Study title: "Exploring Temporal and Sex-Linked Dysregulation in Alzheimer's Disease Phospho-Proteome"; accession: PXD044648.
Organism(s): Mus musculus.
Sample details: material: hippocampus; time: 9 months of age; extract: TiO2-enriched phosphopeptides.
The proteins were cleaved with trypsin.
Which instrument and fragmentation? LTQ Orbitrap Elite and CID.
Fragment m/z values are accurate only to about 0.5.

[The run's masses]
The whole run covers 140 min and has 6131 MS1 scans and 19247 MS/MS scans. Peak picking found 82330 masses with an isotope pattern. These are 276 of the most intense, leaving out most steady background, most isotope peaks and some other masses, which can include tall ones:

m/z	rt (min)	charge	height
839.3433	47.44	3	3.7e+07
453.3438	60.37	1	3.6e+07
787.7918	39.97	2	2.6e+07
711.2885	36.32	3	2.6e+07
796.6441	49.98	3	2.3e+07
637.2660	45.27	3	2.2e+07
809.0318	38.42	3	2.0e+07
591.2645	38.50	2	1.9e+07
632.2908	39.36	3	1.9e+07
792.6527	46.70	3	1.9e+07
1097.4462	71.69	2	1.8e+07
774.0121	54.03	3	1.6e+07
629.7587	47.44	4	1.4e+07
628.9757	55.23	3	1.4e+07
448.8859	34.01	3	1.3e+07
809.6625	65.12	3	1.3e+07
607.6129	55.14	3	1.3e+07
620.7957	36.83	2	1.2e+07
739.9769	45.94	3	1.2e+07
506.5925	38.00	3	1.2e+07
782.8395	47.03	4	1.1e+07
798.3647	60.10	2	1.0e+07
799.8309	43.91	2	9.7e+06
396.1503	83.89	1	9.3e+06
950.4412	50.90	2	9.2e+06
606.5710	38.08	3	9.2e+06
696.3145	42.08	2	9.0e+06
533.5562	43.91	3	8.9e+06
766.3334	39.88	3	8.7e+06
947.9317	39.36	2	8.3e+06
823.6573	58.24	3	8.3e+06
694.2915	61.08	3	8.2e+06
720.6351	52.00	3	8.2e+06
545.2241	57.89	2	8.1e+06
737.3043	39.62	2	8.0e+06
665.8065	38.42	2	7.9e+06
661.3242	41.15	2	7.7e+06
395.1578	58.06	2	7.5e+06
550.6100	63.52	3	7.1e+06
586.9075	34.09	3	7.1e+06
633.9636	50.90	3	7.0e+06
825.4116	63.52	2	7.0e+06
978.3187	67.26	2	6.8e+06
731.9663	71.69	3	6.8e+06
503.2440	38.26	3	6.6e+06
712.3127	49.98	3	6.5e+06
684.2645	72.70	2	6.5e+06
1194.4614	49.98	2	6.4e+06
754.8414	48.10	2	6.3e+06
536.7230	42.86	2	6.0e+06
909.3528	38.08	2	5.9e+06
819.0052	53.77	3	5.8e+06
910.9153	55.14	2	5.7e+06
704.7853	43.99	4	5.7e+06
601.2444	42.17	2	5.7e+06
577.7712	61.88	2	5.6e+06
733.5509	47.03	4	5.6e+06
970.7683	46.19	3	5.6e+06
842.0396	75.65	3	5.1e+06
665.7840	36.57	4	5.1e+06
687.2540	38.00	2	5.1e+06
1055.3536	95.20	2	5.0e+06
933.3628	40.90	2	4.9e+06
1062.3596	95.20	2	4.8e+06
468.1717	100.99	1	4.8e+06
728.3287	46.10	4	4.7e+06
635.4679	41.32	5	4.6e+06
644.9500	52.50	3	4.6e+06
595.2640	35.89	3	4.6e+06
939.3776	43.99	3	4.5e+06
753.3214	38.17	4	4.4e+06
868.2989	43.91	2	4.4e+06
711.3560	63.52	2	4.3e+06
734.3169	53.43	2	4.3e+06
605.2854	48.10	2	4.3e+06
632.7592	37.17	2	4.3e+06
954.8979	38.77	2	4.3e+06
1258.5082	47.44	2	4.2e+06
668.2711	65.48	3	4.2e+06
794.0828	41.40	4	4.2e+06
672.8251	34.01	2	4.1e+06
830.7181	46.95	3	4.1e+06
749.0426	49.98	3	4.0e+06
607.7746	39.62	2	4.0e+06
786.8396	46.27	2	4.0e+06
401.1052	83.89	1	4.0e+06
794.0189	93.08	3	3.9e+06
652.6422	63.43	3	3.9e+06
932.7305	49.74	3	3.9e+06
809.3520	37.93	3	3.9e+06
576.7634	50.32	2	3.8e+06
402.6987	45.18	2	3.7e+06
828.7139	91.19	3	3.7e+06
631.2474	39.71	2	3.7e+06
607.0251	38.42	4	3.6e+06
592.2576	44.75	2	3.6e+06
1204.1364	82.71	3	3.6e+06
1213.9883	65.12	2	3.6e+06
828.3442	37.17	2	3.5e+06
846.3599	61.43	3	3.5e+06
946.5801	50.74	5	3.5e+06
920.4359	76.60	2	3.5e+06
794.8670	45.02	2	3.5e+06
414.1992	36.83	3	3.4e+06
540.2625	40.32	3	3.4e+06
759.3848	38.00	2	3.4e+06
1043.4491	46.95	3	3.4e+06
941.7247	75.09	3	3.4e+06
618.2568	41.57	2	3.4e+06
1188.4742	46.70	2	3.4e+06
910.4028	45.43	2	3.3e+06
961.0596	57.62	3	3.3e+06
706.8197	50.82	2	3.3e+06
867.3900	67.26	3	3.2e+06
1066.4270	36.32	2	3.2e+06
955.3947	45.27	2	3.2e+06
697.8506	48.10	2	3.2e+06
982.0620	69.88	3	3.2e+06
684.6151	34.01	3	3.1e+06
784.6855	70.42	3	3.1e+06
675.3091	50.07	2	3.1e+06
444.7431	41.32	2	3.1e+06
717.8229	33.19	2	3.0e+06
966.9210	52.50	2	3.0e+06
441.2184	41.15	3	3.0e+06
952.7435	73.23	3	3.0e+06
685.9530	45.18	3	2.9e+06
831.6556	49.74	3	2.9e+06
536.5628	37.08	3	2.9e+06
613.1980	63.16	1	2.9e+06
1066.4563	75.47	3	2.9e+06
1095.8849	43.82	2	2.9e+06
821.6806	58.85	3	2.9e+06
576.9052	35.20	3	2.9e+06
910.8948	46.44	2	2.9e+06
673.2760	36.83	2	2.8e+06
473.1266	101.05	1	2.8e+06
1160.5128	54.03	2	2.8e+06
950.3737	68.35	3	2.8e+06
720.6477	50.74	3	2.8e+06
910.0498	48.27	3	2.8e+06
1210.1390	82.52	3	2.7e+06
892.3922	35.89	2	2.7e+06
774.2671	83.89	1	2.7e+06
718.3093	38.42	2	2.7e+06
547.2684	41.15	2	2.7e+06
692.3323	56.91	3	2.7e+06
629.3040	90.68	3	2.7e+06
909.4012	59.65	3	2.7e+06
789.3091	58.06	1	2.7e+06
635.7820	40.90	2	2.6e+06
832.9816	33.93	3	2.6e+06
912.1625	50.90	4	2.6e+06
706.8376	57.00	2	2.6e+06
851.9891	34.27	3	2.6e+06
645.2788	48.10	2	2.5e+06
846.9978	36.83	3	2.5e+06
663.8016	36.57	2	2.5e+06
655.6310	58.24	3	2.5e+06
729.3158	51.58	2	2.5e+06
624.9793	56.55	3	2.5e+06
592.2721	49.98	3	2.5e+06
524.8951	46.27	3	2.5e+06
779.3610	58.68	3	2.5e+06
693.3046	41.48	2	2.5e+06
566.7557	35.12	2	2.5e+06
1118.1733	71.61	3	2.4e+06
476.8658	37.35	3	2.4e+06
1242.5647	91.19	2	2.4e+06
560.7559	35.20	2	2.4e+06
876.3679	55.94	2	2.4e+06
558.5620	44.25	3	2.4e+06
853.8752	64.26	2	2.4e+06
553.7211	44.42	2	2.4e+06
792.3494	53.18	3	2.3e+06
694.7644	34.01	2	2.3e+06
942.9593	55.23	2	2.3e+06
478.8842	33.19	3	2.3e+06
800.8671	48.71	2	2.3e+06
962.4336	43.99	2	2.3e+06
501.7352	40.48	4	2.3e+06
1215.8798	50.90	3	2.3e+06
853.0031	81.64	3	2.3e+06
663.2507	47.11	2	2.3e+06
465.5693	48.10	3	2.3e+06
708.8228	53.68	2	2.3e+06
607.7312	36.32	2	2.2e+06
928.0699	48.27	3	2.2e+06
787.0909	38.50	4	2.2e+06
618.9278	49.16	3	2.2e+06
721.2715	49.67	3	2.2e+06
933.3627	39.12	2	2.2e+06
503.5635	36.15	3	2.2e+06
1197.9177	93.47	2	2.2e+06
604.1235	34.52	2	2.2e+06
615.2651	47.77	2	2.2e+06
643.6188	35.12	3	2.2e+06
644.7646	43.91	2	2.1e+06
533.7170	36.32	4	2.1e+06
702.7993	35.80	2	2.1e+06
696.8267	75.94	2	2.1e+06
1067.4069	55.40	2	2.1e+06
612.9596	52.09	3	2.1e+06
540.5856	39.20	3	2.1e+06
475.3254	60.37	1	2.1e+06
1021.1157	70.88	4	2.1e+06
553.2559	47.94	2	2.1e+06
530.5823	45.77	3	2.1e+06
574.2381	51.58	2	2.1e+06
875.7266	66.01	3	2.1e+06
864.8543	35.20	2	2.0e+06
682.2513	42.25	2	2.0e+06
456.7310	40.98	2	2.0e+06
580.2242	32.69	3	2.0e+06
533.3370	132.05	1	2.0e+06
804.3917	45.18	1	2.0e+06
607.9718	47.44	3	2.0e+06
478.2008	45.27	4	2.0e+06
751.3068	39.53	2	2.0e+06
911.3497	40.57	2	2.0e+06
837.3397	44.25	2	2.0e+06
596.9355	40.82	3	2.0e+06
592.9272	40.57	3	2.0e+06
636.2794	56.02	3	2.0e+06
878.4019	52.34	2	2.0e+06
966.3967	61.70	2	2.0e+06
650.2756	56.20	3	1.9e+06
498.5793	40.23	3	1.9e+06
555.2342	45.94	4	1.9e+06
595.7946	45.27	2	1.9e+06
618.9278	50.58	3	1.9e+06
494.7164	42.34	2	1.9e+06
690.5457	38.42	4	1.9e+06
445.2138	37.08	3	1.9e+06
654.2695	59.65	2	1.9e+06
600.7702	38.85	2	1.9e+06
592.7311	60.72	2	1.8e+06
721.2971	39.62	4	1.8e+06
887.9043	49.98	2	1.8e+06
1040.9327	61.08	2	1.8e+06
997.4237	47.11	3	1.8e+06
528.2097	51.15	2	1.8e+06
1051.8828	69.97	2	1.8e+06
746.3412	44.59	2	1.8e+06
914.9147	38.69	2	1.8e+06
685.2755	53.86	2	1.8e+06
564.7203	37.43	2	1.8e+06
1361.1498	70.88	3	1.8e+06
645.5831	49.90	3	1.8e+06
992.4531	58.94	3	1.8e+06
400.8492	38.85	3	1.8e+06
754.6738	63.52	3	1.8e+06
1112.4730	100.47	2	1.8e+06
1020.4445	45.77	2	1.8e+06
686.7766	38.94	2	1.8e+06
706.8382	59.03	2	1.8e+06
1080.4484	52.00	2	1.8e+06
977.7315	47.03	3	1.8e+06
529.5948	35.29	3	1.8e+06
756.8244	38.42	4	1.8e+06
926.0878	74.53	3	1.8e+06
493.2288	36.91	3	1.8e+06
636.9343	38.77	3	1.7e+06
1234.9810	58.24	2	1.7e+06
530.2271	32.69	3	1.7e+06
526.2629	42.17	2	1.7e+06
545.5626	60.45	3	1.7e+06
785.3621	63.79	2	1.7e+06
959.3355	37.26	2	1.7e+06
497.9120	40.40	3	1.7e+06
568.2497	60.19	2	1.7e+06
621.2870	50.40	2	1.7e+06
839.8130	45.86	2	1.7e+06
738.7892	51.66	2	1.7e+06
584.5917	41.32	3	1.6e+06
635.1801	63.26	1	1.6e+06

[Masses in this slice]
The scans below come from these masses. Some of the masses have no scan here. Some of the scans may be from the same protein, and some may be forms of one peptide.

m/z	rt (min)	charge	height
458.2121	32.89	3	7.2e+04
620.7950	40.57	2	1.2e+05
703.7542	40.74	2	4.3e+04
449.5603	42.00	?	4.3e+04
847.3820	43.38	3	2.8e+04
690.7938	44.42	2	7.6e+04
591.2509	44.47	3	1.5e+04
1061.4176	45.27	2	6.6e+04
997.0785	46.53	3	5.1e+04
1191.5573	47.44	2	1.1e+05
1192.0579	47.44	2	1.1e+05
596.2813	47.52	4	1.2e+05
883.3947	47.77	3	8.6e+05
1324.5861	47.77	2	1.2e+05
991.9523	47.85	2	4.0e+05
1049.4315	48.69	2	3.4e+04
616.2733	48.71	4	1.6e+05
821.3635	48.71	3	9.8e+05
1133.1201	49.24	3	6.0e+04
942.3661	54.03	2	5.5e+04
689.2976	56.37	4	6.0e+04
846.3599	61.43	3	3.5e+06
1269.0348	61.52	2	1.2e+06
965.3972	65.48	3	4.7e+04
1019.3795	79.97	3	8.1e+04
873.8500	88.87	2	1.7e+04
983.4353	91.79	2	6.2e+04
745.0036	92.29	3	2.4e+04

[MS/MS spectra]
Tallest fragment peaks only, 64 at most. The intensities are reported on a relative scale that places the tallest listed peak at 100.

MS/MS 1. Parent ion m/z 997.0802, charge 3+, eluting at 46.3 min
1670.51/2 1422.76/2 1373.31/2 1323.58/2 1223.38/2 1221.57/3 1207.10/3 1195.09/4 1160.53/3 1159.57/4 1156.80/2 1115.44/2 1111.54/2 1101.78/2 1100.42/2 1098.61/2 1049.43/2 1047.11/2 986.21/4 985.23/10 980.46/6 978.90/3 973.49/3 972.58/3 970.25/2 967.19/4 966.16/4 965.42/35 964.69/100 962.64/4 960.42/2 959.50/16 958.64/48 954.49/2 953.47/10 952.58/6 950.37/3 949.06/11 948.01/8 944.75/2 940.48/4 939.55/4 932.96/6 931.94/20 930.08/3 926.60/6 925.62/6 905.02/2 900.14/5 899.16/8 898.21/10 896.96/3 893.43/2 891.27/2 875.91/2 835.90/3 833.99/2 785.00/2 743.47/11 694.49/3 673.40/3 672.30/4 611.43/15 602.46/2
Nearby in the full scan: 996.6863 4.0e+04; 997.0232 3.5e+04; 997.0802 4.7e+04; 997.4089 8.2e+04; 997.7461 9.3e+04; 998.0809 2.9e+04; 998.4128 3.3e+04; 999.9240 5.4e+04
Peptide call: DSSC(cam)QTSNSVEKT(ph)PS(ph)PPEPEPAGTAQK
Confidence: 0.85
Close rivals: something unlisted (confidence 0.15)
Protein: Breast carcinoma-amplified sequence 1 homolog (Bcas1, Q80YN3)
Fragment matches: 672.30 (y(7)), 611.43 (y(12)^2+), 743.47 (y(14)^2+), 833.99 (y(15)^2+), 898.21 (y(16)^2+), 962.64 (y(17)^2+), 958.64 (y(26)^3+), 1323.58 (b(12)), 694.49 (y(14)-H3PO4^2+), 785.00 (y(15)-H3PO4^2+), 953.47 (y(17)-H2O^2+), 950.37 (b(9)-NH3), 1049.43 (b(10)-NH3), 835.90 (b(15)-H3PO4^2+), 1223.38 (b(23)-H3PO4^2+), 1373.31 (b(26)-H3PO4^2+), 964.69 (p-H3PO4^3+)

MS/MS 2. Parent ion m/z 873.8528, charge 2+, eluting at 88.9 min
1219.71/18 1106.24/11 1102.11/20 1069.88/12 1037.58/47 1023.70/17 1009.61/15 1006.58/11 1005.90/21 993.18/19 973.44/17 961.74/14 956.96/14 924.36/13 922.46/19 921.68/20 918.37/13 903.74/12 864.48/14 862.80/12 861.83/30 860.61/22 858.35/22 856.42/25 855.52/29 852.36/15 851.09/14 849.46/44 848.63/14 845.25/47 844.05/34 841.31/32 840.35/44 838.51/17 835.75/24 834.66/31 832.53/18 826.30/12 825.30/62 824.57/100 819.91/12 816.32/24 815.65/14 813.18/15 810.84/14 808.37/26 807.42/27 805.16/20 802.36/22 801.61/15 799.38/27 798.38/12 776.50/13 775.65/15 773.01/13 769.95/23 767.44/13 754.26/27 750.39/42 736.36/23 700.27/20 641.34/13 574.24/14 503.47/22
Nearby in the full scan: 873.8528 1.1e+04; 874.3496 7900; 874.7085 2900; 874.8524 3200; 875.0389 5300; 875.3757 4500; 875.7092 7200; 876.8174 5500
Peptide call: YGSGYLLAS(ph)T(ph)PESEL
Confidence: 0.85
Close rivals: something unlisted (confidence 0.15)
Protein: Sodium-dependent neutral amino acid transporter SLC6A17 (Slc6a17, Q8BJI1)
Fragment matches: 574.24 (y(5)), 993.18 (y(8)), 1106.24 (y(9)), 641.34 (b(6)), 754.26 (b(7)), 736.36 (b(7)-H2O), 807.42 (b(8)-H2O), 824.57 (p-H3PO4^2+)

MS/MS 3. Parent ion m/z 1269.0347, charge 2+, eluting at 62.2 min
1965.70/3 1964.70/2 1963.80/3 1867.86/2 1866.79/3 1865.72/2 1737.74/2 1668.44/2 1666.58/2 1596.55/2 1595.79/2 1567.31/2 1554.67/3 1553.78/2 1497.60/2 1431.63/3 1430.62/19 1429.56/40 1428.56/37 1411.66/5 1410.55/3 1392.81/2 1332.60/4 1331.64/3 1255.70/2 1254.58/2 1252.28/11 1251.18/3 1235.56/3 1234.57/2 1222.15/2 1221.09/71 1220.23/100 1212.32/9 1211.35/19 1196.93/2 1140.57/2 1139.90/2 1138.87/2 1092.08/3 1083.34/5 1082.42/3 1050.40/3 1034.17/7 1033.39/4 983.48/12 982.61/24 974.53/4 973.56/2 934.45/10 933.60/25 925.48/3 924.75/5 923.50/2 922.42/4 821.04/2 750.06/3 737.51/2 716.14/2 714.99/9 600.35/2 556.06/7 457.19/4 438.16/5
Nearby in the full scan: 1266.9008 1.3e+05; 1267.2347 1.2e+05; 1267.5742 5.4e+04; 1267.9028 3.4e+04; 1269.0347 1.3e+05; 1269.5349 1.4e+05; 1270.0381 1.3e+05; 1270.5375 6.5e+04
Peptide call: (ac)-SEDTVPEAAS(ph)PPPSQGQHYFDR
Confidence: 0.99
Close rivals: nothing close
Protein: Beta-adducin (Add2, Q9QYB8)
Fragment matches: 600.35 (y(4)), 922.42 (y(7)), 1050.40 (y(8)), 1234.57 (y(10)), 1331.64 (y(11)), 1428.56 (y(12)), 714.99 (y(12)^2+), 1737.74 (y(15)), 1866.79 (y(16)), 1963.80 (y(17)), 982.61 (y(17)^2+), 1082.42 (y(19)^2+), 1139.90 (y(20)^2+), 1410.55 (y(12)-H2O), 1411.66 (y(12)-NH3), 1497.60 (y(13)-H3PO4), 1865.72 (y(17)-H3PO4), 933.60 (y(17)-H3PO4^2+), 973.56 (y(17)-H2O^2+), 457.19 (b(4)-H2O), 556.06 (b(5)-H2O), 1220.23 (p-H3PO4^2+), 923.50 (y(7) 13C), 1429.56 (y(12) 13C), 1867.86 (y(16) 13C)

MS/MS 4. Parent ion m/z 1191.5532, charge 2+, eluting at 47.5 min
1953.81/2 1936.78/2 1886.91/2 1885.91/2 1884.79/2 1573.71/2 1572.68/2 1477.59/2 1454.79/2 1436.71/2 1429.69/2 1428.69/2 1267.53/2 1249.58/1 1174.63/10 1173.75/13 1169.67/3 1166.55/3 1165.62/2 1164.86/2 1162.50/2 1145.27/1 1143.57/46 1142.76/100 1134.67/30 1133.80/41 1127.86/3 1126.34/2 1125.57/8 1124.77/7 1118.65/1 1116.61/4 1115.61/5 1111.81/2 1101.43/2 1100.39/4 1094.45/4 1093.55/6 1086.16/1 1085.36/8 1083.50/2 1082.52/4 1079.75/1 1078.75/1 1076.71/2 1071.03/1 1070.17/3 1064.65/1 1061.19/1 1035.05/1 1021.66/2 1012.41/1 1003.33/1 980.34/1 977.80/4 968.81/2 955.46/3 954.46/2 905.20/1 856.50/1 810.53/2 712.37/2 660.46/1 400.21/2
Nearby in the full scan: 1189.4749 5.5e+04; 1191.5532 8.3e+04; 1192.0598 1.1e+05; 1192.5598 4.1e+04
Peptide call: DKTESVTSGPLSPEGSPSKS(ph)PSK
Confidence: 0.75
Close rivals: DKTESVTSGPLSPEGSPSKSPS(ph)K (confidence 0.25)
Localization is not certain.
Protein: Beta-adducin (Add2, Q9QYB8)
Fragment matches, taking the likeliest candidate: 954.46 (y(9)), 1133.80 (y(22)^2+), 1115.61 (b(11)), 1884.79 (b(19)), 400.21 (y(4)-H3PO4), 712.37 (y(7)-H3PO4), 856.50 (y(9)-H3PO4), 1082.52 (y(11)-H3PO4), 1169.67 (y(12)-H3PO4), 1436.71 (y(15)-H3PO4), 1085.36 (y(22)-H3PO4^2+), 977.80 (b(20)-H3PO4^2+), 1142.76 (p-H3PO4^2+), 1885.91 (b(19) 13C)

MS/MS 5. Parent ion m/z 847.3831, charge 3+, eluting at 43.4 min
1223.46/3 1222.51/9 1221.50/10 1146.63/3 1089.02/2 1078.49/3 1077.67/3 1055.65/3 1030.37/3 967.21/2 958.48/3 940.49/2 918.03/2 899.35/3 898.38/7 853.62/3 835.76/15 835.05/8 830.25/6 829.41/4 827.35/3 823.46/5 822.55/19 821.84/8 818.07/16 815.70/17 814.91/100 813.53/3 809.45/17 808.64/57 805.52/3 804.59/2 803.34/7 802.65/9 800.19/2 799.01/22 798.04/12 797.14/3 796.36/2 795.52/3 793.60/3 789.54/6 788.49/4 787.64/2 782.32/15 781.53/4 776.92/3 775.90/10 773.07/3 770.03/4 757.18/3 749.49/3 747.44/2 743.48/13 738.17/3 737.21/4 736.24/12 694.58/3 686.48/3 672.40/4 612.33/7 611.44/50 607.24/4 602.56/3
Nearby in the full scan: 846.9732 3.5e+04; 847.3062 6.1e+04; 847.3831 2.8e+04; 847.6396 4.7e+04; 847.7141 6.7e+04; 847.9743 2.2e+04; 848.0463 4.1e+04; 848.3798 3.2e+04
Peptide call: not identified

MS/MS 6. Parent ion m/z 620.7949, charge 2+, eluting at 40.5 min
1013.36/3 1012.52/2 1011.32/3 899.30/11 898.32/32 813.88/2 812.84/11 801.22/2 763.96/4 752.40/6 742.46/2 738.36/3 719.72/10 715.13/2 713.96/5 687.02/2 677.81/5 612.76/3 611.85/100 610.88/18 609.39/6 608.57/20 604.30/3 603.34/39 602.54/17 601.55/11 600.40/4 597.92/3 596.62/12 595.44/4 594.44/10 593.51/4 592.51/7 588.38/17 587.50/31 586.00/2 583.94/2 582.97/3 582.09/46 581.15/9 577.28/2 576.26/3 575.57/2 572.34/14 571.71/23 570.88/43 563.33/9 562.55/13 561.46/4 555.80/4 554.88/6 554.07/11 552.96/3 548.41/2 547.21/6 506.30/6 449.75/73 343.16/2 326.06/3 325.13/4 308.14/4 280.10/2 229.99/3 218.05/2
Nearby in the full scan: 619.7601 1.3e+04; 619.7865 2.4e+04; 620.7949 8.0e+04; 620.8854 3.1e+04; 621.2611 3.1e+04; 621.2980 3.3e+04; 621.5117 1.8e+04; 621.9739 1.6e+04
Peptide call: QTLPSS(ph)PTTTK
Confidence: 0.70
Close rivals: QTLPS(ph)SPTTTK (confidence 0.10); QTLPSSPTT(ph)TK (confidence 0.05)
Localization is not certain.
Protein: RNA-binding protein Nova-1 (Nova1, Q9JKN6)
Fragment matches, taking the likeliest candidate: 547.21 (y(5)), 801.22 (y(7)), 898.32 (y(8)), 449.75 (y(8)^2+), 343.16 (b(3)), 325.13 (b(3)-H2O), 611.85 (p-H2O^2+), 548.41 (y(5) 13C), 899.30 (y(8) 13C)

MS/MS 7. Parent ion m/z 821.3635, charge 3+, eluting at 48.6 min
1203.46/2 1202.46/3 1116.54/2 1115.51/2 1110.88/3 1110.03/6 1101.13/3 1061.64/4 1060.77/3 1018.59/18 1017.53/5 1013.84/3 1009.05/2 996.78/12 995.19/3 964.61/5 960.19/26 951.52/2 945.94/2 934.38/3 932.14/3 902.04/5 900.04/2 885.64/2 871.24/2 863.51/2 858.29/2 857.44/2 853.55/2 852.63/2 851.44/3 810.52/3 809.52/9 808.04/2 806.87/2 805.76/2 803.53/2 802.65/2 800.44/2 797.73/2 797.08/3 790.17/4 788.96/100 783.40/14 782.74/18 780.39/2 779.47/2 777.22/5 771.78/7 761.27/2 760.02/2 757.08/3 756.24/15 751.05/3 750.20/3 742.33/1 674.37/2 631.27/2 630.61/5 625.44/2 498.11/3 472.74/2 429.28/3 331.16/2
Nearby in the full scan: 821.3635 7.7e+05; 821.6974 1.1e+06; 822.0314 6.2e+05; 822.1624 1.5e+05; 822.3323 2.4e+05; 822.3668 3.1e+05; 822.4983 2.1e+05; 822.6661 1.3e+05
Peptide call: DKTESVTSGPLSPEGS(ph)PSKS(ph)PSK
Confidence: 0.60
Close rivals: DKTESVTSGPLS(ph)PEGSPSKS(ph)PSK (confidence 0.15); DKTESVTSGPLSPEGS(ph)PS(ph)KSPSK (confidence 0.05); something unlisted (confidence 0.20)
Localization is not certain.
Protein: Beta-adducin (Add2, Q9QYB8)
Fragment matches, taking the likeliest candidate: 498.11 (y(4)), 808.04 (y(15)^2+), 851.44 (y(16)^2+), 902.04 (y(17)^2+), 951.52 (y(18)^2+), 995.19 (y(19)^2+), 783.40 (y(22)^3+), 1115.51 (b(11)), 1202.46 (b(12)), 960.19 (y(8)-NH3), 625.44 (y(12)-H3PO4^2+), 945.94 (y(19)-H3PO4^2+), 1017.53 (b(20)-H3PO4^2+), 788.96 (p-H3PO4^3+), 1116.54 (b(11) 13C), 1203.46 (b(12) 13C)

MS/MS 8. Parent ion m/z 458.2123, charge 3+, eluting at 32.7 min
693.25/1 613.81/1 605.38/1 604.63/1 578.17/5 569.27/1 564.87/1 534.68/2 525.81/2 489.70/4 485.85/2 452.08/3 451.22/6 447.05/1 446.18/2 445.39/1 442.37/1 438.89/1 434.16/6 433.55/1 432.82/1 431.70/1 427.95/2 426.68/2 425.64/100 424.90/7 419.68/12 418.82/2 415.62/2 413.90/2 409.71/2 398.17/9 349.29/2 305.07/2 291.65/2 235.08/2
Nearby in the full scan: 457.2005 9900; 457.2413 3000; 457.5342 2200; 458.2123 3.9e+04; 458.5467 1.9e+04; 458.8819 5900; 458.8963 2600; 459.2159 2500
Peptide call: RRS(ph)SLDGSESAK
Confidence: 0.50
Close rivals: RRSS(ph)LDGSESAK (confidence 0.50)
Localization is not certain.
Protein: Probable G-protein coupled receptor 162 (Gpr162, Q3UN16)
Fragment matches, taking the likeliest candidate: 434.16 (y(4)), 398.17 (b(6)^2+), 534.68 (b(9)^2+), 235.08 (b(4)-H3PO4^2+), 291.65 (b(5)-H3PO4^2+), 425.64 (p-H3PO4^3+)

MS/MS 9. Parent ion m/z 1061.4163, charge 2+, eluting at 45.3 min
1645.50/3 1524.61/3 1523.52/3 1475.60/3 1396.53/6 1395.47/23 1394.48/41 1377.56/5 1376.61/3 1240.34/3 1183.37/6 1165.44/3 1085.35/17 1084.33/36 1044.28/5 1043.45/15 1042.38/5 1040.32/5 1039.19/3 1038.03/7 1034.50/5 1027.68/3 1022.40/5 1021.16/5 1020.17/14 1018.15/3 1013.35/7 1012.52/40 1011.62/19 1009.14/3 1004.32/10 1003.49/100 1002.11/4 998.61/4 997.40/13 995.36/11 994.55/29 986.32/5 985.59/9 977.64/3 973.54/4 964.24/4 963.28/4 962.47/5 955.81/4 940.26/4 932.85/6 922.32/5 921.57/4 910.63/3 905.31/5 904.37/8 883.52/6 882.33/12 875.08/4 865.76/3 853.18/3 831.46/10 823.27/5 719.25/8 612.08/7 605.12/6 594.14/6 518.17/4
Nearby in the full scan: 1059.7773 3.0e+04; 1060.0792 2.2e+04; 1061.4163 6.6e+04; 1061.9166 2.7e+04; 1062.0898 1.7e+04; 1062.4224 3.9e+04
Peptide call: EGAS(ph)SSEPNVSDYNSDNAAK
Confidence: 0.45
Close rivals: EGASS(ph)SEPNVSDYNSDNAAK (confidence 0.40); EGASSS(ph)EPNVSDYNSDNAAK (confidence 0.15)
Localization is not certain.
Protein: Diacylglycerol kinase gamma (Dgkg, Q91WG7)
Fragment matches, taking the likeliest candidate: 518.17 (y(5)), 605.12 (y(6)), 719.25 (y(7)), 882.33 (y(8)), 997.40 (y(9)), 1084.33 (y(10)), 1183.37 (y(11)), 1394.48 (y(13)), 1523.52 (y(14)), 932.85 (y(17)^2+), 1240.34 (b(12)), 1165.44 (y(11)-H2O), 1377.56 (y(13)-NH3), 922.32 (b(9)-NH3), 940.26 (b(10)-H3PO4), 1020.17 (b(10)-H2O), 1012.52 (p-H3PO4^2+), 883.52 (y(8) 13C), 1085.35 (y(10) 13C), 1395.47 (y(13) 13C), 1524.61 (y(14) 13C)

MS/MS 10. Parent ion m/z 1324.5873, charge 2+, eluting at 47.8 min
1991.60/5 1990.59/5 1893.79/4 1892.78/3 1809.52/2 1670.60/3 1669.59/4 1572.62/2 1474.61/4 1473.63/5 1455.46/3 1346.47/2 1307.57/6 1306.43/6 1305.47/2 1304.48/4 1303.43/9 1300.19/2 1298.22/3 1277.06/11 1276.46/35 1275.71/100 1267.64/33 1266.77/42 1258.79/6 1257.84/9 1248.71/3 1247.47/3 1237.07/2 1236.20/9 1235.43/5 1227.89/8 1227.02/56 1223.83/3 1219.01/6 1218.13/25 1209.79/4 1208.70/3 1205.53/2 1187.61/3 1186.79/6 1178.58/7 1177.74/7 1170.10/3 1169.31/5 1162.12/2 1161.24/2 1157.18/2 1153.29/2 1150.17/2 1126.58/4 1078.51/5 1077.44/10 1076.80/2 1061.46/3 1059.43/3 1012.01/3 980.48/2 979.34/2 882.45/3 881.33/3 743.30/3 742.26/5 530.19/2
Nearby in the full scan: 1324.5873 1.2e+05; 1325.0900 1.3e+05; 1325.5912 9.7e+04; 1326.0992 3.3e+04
Peptide call: DIATEKPGS(ph)PVKST(ph)PAS(ph)PVQSPSK
Confidence: 0.25
Close rivals: DIATEKPGS(ph)PVKS(ph)TPAS(ph)PVQSPSK (confidence 0.20); DIATEKPGS(ph)PVKST(ph)PASPVQS(ph)PSK (confidence 0.15); DIATEKPGS(ph)PVKS(ph)TPASPVQS(ph)PSK (confidence 0.10); something unlisted (confidence 0.30)
Localization is not certain.
Protein: Beta-adducin (Add2, Q9QYB8), if the peptide is right
Fragment matches, taking the likeliest candidate: 742.26 (y(7)), 1572.62 (y(14)), 1669.59 (y(15)), 1990.59 (y(18)), 1266.77 (y(23)^2+), 530.19 (b(5)), 1303.43 (b(12)), 882.45 (y(9)-H3PO4), 1247.47 (y(12)-H3PO4), 1455.46 (y(13)-H2O), 1892.78 (y(18)-H3PO4), 1218.13 (y(23)-H3PO4^2+), 1257.84 (y(23)-H2O^2+), 881.33 (b(9)-H3PO4), 1205.53 (b(12)-H3PO4), 1077.44 (y(10) or b(11)-H3PO4), 1275.71 (p-H3PO4^2+), 743.30 (y(7) 13C), 1304.48 (b(12) 13C), 1670.60 (y(15) 13C), 1991.60 (y(18) 13C)

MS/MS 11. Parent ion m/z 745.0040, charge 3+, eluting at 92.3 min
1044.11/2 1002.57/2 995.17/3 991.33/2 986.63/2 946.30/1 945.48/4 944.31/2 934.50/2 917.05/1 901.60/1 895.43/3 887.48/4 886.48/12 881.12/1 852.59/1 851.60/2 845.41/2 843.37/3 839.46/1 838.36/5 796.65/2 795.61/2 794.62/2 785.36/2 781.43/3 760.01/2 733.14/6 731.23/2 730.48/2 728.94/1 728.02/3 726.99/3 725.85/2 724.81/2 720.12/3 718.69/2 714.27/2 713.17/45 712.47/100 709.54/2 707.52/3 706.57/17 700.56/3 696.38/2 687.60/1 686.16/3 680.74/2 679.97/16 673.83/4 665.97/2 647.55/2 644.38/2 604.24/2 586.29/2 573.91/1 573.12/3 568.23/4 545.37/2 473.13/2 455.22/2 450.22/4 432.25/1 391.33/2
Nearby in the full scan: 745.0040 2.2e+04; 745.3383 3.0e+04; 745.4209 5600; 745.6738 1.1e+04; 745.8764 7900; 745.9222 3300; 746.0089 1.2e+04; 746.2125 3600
Peptide call: (pyro)-QRS(ph)LS(ph)TSGESLYHVLGLDK
Confidence: 0.60
Close rivals: (pyro)-QRS(ph)LSTS(ph)GESLYHVLGLDK (confidence 0.20); (pyro)-QRS(ph)LST(ph)SGESLYHVLGLDK (confidence 0.10); something unlisted (confidence 0.10)
Localization is not certain.
Protein: DnaJ homolog subfamily C member 5 (Dnajc5, P60904)
Fragment matches, taking the likeliest candidate: 781.43 (y(7)), 573.12 (y(10)^2+), 843.37 (y(15)^2+), 726.99 (b(12)^2+), 986.63 (b(17)^2+), 450.22 (b(4)-H3PO4), 886.48 (b(7)-NH3), 995.17 (b(18)-H3PO4^2+), 712.47 (p-H3PO4^3+), 887.48 (b(7)-NH3 13C)

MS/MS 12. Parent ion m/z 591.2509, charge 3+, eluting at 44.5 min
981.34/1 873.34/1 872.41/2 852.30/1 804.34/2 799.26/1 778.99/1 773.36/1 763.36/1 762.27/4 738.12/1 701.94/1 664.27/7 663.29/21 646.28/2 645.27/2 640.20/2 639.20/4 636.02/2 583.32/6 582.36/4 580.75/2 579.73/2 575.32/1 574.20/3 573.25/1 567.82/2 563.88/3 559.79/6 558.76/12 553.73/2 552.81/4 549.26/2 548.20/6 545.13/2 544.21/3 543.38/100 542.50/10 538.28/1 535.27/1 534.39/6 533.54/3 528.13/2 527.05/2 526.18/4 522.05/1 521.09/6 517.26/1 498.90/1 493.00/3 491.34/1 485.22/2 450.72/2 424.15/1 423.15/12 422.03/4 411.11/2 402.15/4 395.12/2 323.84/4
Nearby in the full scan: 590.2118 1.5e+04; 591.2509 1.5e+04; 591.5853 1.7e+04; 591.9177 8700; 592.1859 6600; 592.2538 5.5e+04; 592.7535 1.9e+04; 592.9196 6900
Peptide call: SC(cam)S(ph)PPPPPPEPTSEGR
Confidence: 0.70
Close rivals: S(ph)C(cam)SPPPPPPEPTSEGR (confidence 0.20)
Localization is not certain.
Protein: Breast carcinoma-amplified sequence 1 homolog (Bcas1, Q80YN3)
Fragment matches, taking the likeliest candidate: 646.28 (y(6)), 323.84 (y(6)^2+), 872.41 (y(8)), 582.36 (y(11)^2+), 558.76 (p-H3PO4^3+), 873.34 (y(8) 13C)

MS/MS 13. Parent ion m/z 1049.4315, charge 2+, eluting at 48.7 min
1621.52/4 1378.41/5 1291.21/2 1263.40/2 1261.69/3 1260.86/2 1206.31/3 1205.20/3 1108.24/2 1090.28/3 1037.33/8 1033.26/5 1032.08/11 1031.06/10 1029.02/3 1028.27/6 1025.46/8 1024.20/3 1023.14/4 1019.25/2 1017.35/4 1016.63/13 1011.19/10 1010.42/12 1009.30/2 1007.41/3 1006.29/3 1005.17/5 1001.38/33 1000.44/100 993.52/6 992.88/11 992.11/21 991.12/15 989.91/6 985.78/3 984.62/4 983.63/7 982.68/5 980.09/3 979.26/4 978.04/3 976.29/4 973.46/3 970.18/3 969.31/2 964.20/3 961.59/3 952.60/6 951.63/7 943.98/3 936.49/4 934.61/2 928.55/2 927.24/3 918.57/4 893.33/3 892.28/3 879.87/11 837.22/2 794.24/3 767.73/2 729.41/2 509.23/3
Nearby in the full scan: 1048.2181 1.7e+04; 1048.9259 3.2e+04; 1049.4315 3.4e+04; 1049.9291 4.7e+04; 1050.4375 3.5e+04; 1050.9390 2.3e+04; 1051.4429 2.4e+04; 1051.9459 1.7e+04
Peptide call: unassigned

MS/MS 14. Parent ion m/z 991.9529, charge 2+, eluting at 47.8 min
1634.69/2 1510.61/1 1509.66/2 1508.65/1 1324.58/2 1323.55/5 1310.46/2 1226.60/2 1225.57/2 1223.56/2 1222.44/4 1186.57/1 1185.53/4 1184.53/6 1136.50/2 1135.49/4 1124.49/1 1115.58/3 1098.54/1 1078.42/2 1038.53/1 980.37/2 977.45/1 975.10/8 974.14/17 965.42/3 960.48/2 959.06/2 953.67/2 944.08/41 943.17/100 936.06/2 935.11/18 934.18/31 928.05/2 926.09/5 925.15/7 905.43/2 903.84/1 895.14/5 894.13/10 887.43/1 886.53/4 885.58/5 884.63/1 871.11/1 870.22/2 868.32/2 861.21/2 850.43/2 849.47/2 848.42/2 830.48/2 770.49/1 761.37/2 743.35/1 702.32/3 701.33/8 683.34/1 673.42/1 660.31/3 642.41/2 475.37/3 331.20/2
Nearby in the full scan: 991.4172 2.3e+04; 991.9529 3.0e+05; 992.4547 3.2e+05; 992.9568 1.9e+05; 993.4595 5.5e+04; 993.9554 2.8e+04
Peptide call: DKTESVTSGPLS(ph)PEGSPSK
Confidence: 0.98
Close rivals: nothing close
Protein: Beta-adducin (Add2, Q9QYB8)
Fragment matches: 331.20 (y(3)), 475.37 (y(5)), 701.33 (y(7)), 868.32 (y(8)), 1078.42 (y(10)), 1135.49 (y(11)), 1222.44 (y(12)), 1323.55 (y(13)), 934.18 (y(18)^2+), 660.31 (b(6)), 905.43 (b(9)), 1115.58 (b(11)), 1508.65 (b(14)), 1124.49 (y(12)-H3PO4), 1225.57 (y(13)-H3PO4), 885.58 (y(18)-H3PO4^2+), 642.41 (b(6)-H2O), 830.48 (b(8)-H2O), 1184.53 (b(12)-H3PO4), 1634.69 (b(16)-H2O), 943.17 (p-H3PO4^2+), 702.32 (y(7) 13C), 1136.50 (y(11) 13C), 1185.53 (b(12)-H3PO4 13C), 1223.56 (y(12) 13C)

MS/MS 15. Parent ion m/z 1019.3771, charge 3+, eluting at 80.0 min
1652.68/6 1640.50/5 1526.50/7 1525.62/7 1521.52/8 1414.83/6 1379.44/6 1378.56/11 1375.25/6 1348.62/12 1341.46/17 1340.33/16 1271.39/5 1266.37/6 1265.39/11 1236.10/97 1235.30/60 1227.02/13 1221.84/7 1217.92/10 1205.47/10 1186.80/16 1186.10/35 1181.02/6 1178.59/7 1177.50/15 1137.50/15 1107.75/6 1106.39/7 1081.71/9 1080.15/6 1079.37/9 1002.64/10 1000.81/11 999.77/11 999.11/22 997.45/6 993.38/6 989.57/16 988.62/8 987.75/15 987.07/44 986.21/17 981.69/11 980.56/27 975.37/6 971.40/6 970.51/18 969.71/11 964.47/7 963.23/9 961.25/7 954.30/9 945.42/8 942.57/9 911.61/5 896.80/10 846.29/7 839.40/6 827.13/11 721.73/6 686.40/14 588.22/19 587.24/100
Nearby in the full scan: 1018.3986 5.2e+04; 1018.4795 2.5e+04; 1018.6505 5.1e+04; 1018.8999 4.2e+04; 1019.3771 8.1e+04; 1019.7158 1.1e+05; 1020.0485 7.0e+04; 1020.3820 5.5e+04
Peptide call: C(cam)DTSNNEEEGELFDFDS(ph)GDEVPEADR
Confidence: 0.90
Close rivals: nothing close
Protein: Rho guanine nucleotide exchange factor 10 (Arhgef10, Q8C033)
Fragment matches: 587.24 (y(5)), 686.40 (y(6)), 896.80 (y(15)^2+), 961.25 (y(16)^2+), 989.57 (y(17)^2+), 1079.37 (b(9)), 1265.39 (b(11)), 1378.56 (b(12)), 1525.62 (b(13)), 1640.50 (b(14)), 1186.10 (b(20)^2+), 1348.62 (b(23)^2+), 970.51 (y(9)-NH3), 980.56 (y(17)-H2O^2+), 1186.80 (b(21)-H3PO4^2+), 1375.25 (b(24)-H2O^2+), 1235.30 (b(22)-H3PO4^2+ or b(21)^2+), 987.07 (p-H3PO4^3+), 588.22 (y(5) 13C), 971.40 (y(9)-NH3 13C), 1266.37 (b(11) 13C), 1379.44 (b(12) 13C), 1526.50 (b(13) 13C)

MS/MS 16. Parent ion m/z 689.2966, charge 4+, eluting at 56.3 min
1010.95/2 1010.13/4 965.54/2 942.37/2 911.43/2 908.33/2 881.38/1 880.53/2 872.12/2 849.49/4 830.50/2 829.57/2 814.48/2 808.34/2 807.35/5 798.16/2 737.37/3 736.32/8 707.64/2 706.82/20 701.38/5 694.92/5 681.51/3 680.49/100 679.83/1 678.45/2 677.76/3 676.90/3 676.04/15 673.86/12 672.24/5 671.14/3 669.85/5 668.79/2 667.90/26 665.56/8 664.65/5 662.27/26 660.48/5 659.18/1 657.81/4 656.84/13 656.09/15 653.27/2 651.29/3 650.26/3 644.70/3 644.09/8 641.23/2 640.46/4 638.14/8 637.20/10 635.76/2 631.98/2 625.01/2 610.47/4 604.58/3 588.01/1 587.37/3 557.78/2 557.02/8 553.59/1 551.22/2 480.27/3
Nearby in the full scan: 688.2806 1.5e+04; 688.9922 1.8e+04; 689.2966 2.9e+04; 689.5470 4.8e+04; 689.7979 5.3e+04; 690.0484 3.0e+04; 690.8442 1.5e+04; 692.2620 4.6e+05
Peptide call: HIKEEPLS(ph)EEEPC(cam)TSTAVPS(ph)PEK
Confidence: 0.70
Close rivals: HIKEEPLSEEEPC(cam)TS(ph)TAVPS(ph)PEK (confidence 0.10); HIKEEPLSEEEPC(cam)T(ph)STAVPS(ph)PEK (confidence 0.05); something unlisted (confidence 0.15)
Localization is not certain.
Protein: Nucleolar protein 58 (Nop58, Q6DFW4)
Fragment matches, taking the likeliest candidate: 736.32 (y(6)), 807.35 (y(7)), 673.86 (b(17)^3+), 706.82 (b(18)^3+), 637.20 (y(5) or b(5)), 737.37 (y(6) 13C), 808.34 (y(7) 13C)

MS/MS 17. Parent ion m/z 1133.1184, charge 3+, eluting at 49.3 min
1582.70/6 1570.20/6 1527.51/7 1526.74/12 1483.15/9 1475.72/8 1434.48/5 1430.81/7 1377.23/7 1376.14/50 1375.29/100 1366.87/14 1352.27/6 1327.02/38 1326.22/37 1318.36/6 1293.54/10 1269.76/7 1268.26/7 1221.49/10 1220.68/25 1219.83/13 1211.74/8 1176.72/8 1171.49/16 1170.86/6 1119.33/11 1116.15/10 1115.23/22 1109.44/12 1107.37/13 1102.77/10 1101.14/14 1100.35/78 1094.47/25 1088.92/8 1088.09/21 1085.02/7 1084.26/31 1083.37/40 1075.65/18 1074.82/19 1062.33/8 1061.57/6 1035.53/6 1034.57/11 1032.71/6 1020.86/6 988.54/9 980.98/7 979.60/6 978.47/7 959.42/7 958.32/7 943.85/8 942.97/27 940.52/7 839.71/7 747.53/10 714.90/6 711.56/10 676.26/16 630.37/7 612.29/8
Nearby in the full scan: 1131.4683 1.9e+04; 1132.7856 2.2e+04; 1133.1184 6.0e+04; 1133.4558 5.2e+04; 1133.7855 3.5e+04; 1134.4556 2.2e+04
Peptide call: EGASSSEPNVSDYNS(ph)DNAAKADEAC(cam)APDTESK selected as M+1
Confidence: 0.40
Close rivals: EGASSSEPNVS(ph)DYNSDNAAKADEAC(cam)APDTESK selected as M+1 (confidence 0.35); EGASSSEPNVSDY(ph)NSDNAAKADEAC(cam)APDTESK selected as M+1 (confidence 0.20)
Localization is not certain.
Protein: Diacylglycerol kinase gamma (Dgkg, Q91WG7)
Fragment matches, taking the likeliest candidate: 676.26 (y(6)), 747.53 (y(7)), 978.47 (y(9)), 1107.37 (y(10)), 1293.54 (y(12)), 711.56 (y(13)^2+), 839.71 (y(16)^2+), 1119.33 (y(20)^2+), 1176.72 (y(21)^2+), 1219.83 (y(22)^2+), 1269.76 (y(23)^2+), 1327.02 (y(24)^2+), 1375.29 (y(25)^2+), 1483.15 (y(27)^2+), 1526.74 (y(28)^2+), 1570.20 (y(29)^2+), 958.32 (b(10)), 1088.09 (b(21)^2+), 1475.72 (y(14)-NH3), 630.37 (b(7)-H2O), 940.52 (b(10)-H2O), 988.54 (b(19)^2+ or y(19)-H3PO4^2+), 1100.35 (p-H3PO4^3+)

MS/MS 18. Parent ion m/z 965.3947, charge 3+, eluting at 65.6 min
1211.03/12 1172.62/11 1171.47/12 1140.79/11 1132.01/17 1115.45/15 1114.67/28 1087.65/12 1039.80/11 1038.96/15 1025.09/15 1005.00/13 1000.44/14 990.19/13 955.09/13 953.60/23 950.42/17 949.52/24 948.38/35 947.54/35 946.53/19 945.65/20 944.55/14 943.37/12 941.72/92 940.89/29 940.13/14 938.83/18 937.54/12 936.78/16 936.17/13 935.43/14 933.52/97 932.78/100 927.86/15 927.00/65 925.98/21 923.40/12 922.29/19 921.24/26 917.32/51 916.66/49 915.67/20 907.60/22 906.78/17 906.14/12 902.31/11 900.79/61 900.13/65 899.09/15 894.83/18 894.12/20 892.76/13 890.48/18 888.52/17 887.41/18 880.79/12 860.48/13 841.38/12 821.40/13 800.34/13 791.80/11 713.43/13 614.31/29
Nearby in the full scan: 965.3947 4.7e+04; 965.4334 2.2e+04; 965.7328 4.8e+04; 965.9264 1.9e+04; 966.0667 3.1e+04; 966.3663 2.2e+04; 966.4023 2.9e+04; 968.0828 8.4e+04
Peptide call: T(ph)EAMTRDS(ph)SDEHC(cam)VDISSVGTPLAR
Confidence: 0.25
Close rivals: T(ph)EAMTRDSS(ph)DEHC(cam)VDISSVGTPLAR (confidence 0.20); T(ph)EAMT(ph)RDSSDEHC(cam)VDISSVGTPLAR (confidence 0.15); TEAMTRDS(ph)S(ph)DEHC(cam)VDISSVGTPLAR (confidence 0.15); something unlisted (confidence 0.25)
Localization is not certain.
Protein: Voltage-dependent R-type calcium channel subunit alpha-1E (Cacna1e, Q61290), if the peptide is right
Fragment matches, taking the likeliest candidate: 614.31 (y(6)), 713.43 (y(7)), 800.34 (y(8)), 887.41 (y(9)), 1000.44 (y(10)), 890.48 (b(14)^2+), 947.54 (b(15)^2+), 791.80 (b(13)-H3PO4^2+), 1140.79 (b(19)^2+ or y(20)^2+), 932.78 (p-H3PO4^3+)

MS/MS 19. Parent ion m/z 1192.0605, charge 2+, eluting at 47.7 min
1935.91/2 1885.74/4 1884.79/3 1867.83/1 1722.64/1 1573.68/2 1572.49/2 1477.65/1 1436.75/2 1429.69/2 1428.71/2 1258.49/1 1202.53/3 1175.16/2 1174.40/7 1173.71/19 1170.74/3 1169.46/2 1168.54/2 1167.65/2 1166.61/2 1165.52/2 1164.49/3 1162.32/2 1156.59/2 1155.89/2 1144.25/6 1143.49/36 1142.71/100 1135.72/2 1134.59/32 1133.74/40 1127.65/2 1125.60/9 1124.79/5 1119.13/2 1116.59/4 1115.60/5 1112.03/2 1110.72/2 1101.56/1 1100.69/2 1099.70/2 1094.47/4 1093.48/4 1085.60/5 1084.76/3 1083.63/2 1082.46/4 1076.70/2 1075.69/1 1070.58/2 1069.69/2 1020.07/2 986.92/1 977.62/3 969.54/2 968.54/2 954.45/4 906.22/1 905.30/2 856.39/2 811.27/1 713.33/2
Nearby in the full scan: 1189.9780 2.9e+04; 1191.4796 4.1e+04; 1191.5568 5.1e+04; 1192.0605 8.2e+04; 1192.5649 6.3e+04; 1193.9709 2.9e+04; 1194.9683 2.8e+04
Peptide call: DKTESVTSGPLSPEGSPSKS(ph)PSK selected as M+1
Confidence: 0.75
Close rivals: DKTESVTSGPLSPEGSPSKSPS(ph)K selected as M+1 (confidence 0.10); DKTESVTSGPLSPEGSPS(ph)KSPSK selected as M+1 (confidence 0.05)
Localization is not certain.
Protein: Beta-adducin (Add2, Q9QYB8)
Fragment matches, taking the likeliest candidate: 713.33 (y(6)), 954.45 (y(9)), 1133.74 (y(22)^2+), 1115.60 (b(11)), 1202.53 (b(12)), 1428.71 (b(14)), 1884.79 (b(19)), 856.39 (y(9)-H3PO4), 1082.46 (y(11)-H3PO4), 1436.75 (y(15)-H3PO4), 977.62 (b(20)-H3PO4^2+), 1069.69 (b(22)-H3PO4^2+), 1142.71 (p-H3PO4^2+), 1116.59 (b(11) 13C), 1429.69 (b(14) 13C), 1885.74 (b(19) 13C)

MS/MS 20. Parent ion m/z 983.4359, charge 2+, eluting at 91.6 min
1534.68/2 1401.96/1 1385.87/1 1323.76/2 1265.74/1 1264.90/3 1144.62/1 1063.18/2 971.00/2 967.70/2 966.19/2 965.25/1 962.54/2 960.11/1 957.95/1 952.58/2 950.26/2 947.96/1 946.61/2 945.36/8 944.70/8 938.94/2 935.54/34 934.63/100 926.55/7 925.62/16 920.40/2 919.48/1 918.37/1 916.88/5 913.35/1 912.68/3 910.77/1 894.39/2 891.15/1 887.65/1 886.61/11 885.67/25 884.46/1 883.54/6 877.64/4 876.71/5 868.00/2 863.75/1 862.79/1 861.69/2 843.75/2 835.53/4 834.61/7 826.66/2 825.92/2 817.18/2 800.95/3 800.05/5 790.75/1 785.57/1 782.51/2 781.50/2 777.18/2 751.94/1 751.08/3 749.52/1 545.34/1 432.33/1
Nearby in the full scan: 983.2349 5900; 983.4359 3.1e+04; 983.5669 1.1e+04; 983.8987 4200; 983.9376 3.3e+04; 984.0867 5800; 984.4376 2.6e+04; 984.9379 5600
Peptide call: SLS(ph)TS(ph)GESLYHVLGLDK
Confidence: 0.45
Close rivals: SLST(ph)S(ph)GESLYHVLGLDK (confidence 0.15); SLS(ph)T(ph)SGESLYHVLGLDK (confidence 0.10); SLS(ph)TSGES(ph)LYHVLGLDK (confidence 0.10); something unlisted (confidence 0.20)
Localization is not certain.
Protein: DnaJ homolog subfamily C member 5 (Dnajc5, P60904), if the peptide is right
Fragment matches, taking the likeliest candidate: 944.70 (y(8)), 800.05 (y(14)^2+), 883.54 (y(15)^2+), 751.08 (y(14)-H3PO4^2+), 834.61 (y(15)-H3PO4^2+), 861.69 (b(16)-H3PO4^2+), 934.63 (p-H3PO4^2+)

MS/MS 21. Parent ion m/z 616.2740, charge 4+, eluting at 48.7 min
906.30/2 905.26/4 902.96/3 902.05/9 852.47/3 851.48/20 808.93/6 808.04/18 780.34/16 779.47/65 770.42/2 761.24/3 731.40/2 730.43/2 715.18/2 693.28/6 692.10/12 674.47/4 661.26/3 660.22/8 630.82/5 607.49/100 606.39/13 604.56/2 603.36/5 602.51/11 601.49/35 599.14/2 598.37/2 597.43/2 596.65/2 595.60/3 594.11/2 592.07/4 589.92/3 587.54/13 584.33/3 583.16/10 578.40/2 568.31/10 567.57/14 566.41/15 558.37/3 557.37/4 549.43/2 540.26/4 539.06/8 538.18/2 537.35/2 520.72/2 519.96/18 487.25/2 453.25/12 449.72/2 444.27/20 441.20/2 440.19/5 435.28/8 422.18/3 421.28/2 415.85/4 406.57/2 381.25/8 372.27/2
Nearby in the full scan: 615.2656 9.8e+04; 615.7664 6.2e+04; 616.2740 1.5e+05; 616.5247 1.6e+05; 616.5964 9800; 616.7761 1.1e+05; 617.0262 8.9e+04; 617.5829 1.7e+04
Peptide call: DKTESVTSGPLSPEGS(ph)PSKS(ph)PSK
Confidence: 0.45
Close rivals: DKTESVTSGPLSPEGS(ph)PSKSPS(ph)K (confidence 0.10); DKTESVTSGPLSPEGSPSKS(ph)PS(ph)K (confidence 0.10); DKTESVTSGPLSPEGS(ph)PS(ph)KSPSK (confidence 0.05); something unlisted (confidence 0.30)
Localization is not certain.
Protein: Beta-adducin (Add2, Q9QYB8), if the peptide is right
Fragment matches, taking the likeliest candidate: 630.82 (y(11)^2+), 779.47 (y(14)^2+), 519.96 (y(14)^3+), 808.04 (y(15)^2+), 539.06 (y(15)^3+), 851.48 (y(16)^2+), 902.05 (y(17)^2+), 660.22 (b(6)), 761.24 (b(7)), 453.25 (b(9)^2+), 601.49 (b(12)^2+ or y(17)^3+), 661.26 (b(6) 13C)

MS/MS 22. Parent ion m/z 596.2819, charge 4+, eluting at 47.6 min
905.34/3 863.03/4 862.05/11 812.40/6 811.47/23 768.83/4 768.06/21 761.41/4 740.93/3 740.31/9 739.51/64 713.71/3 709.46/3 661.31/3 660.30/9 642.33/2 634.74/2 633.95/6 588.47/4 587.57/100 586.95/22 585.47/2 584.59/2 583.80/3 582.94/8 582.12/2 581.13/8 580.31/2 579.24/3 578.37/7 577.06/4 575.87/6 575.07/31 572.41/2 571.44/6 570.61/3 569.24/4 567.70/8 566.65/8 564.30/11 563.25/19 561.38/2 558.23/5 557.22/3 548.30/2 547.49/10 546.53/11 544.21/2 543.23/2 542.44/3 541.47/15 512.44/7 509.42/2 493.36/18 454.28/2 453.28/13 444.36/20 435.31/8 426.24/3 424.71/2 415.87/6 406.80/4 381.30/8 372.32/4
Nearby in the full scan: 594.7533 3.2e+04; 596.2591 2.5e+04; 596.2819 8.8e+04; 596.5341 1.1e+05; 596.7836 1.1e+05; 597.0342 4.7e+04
Peptide call: DKTESVTSGPLSPEGS(ph)PSKSPSK
Confidence: 0.40
Close rivals: DKTESVTSGPLSPEGSPSKS(ph)PSK (confidence 0.25); DKTESVTSGPLS(ph)PEGSPSKSPSK (confidence 0.10); DKTESVTSGPLSPEGSPS(ph)KSPSK (confidence 0.05); something unlisted (confidence 0.20)
Localization is not certain.
Protein: Beta-adducin (Add2, Q9QYB8)
Fragment matches, taking the likeliest candidate: 546.53 (y(5)), 739.51 (y(14)^2+), 768.06 (y(15)^2+), 811.47 (y(16)^2+), 541.47 (y(16)^3+), 862.05 (y(17)^2+), 575.07 (y(17)^3+), 660.30 (b(6)), 761.41 (b(7)), 381.30 (b(7)^2+), 905.34 (b(9)), 453.28 (b(9)^2+), 585.47 (y(12)-H3PO4^2+), 493.36 (y(14)^3+ or y(10)-H3PO4^2+), 661.31 (b(6) 13C)

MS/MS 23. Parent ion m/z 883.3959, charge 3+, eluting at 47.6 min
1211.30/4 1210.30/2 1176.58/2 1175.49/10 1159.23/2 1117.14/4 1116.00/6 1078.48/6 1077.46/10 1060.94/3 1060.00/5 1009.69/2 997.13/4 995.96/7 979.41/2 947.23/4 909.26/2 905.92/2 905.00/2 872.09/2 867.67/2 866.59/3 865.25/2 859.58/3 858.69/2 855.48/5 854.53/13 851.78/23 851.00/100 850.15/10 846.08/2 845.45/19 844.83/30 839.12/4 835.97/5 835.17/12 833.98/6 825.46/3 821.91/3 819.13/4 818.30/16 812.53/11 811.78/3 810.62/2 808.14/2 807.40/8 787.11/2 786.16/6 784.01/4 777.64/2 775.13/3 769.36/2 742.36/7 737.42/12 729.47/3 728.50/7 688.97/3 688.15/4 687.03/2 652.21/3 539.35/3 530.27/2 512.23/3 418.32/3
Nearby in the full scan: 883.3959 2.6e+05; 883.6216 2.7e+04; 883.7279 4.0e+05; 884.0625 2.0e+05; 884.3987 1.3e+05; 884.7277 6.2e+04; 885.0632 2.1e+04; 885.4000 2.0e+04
Peptide call: DIATEKPGS(ph)PVKST(ph)PAS(ph)PVQSPSK
Confidence: 0.50
Close rivals: DIATEKPGS(ph)PVKS(ph)TPAS(ph)PVQSPSK (confidence 0.35); DIATEKPGS(ph)PVKS(ph)T(ph)PASPVQSPSK (confidence 0.05)
Localization is not certain.
Protein: Beta-adducin (Add2, Q9QYB8)
Fragment matches, taking the likeliest candidate: 418.32 (y(4)), 742.36 (y(7)), 909.26 (y(8)), 1077.46 (y(10)), 995.96 (y(18)^2+), 1060.00 (y(19)^2+), 845.45 (y(23)^3+), 530.27 (b(5)), 812.53 (b(8)), 1175.49 (b(11)), 512.23 (b(5)-H2O), 905.00 (b(17)-H3PO4^2+), 835.17 (b(15)^2+ or y(15)^2+), 851.00 (p-H3PO4^3+), 1078.48 (y(10) 13C), 1176.58 (b(11) 13C)

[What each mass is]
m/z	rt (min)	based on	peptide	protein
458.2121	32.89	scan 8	RRS(ph)SLDGSESAK (site uncertain)	Gpr162
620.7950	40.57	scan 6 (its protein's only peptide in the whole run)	QTLPSS(ph)PTTTK (site uncertain)	Nova1 (rests on one peptide)
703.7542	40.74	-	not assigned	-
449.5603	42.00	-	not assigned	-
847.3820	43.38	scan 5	not assigned	-
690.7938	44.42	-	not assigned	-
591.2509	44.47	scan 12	SC(cam)S(ph)PPPPPPEPTSEGR (site uncertain)	Bcas1
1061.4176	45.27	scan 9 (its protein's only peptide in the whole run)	EGAS(ph)SSEPNVSDYNSDNAAK (site uncertain)	Dgkg (rests on one peptide)
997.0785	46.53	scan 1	DSSC(cam)QTSNSVEKT(ph)PS(ph)PPEPEPAGTAQK	Bcas1
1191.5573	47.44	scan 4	DKTESVTSGPLSPEGSPSKS(ph)PSK (site uncertain)	Add2
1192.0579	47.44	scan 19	DKTESVTSGPLSPEGSPSKS(ph)PSK selected as M+1 (site uncertain)	Add2
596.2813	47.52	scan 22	DKTESVTSGPLSPEGS(ph)PSKSPSK (site uncertain)	Add2
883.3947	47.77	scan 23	DIATEKPGS(ph)PVKST(ph)PAS(ph)PVQSPSK (site uncertain)	Add2
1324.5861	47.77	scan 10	DIATEKPGS(ph)PVKST(ph)PAS(ph)PVQSPSK (only a guess)	Add2, if the peptide is right
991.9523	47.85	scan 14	DKTESVTSGPLS(ph)PEGSPSK	Add2
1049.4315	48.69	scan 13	not assigned	-
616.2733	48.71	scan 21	DKTESVTSGPLSPEGS(ph)PSKS(ph)PSK (only a guess)	Add2, if the peptide is right
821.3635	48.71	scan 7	DKTESVTSGPLSPEGS(ph)PSKS(ph)PSK (site uncertain)	Add2
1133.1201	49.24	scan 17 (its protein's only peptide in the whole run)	EGASSSEPNVSDYNS(ph)DNAAKADEAC(cam)APDTESK selected as M+1 (site uncertain)	Dgkg (rests on one peptide)
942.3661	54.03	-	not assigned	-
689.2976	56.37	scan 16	HIKEEPLS(ph)EEEPC(cam)TSTAVPS(ph)PEK (site uncertain)	Nop58
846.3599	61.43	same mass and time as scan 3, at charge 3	(ac)-SEDTVPEAAS(ph)PPPSQGQHYFDR	Add2
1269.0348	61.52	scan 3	(ac)-SEDTVPEAAS(ph)PPPSQGQHYFDR	Add2
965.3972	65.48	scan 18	T(ph)EAMTRDS(ph)SDEHC(cam)VDISSVGTPLAR (only a guess)	Cacna1e, if the peptide is right
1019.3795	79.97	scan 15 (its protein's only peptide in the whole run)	C(cam)DTSNNEEEGELFDFDS(ph)GDEVPEADR	Arhgef10 (rests on one peptide)
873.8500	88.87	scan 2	YGSGYLLAS(ph)T(ph)PESEL	Slc6a17
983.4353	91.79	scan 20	SLS(ph)TS(ph)GESLYHVLGLDK (only a guess)	Dnajc5, if the peptide is right
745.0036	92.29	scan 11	(pyro)-QRS(ph)LS(ph)TSGESLYHVLGLDK (site uncertain)	Dnajc5

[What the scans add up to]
- Scans 1 and 12: 2 peptides of Breast carcinoma-amplified sequence 1 homolog (Bcas1, Q80YN3). These scans cover residues 388-403 and 511-537 of its 633 residues.
- Scans 3, 4, 7, 14, 19, 22 and 23: 4 peptides of Beta-adducin (Add2, Q9QYB8). These scans cover residues 2-23, 586-609 and 681-703 of its 725 residues. Scans 10 and 21 may belong here too.
- Scans 9 and 17: 2 peptides of Diacylglycerol kinase gamma (Dgkg, Q91WG7). These scans cover residues 93-124 of its 788 residues.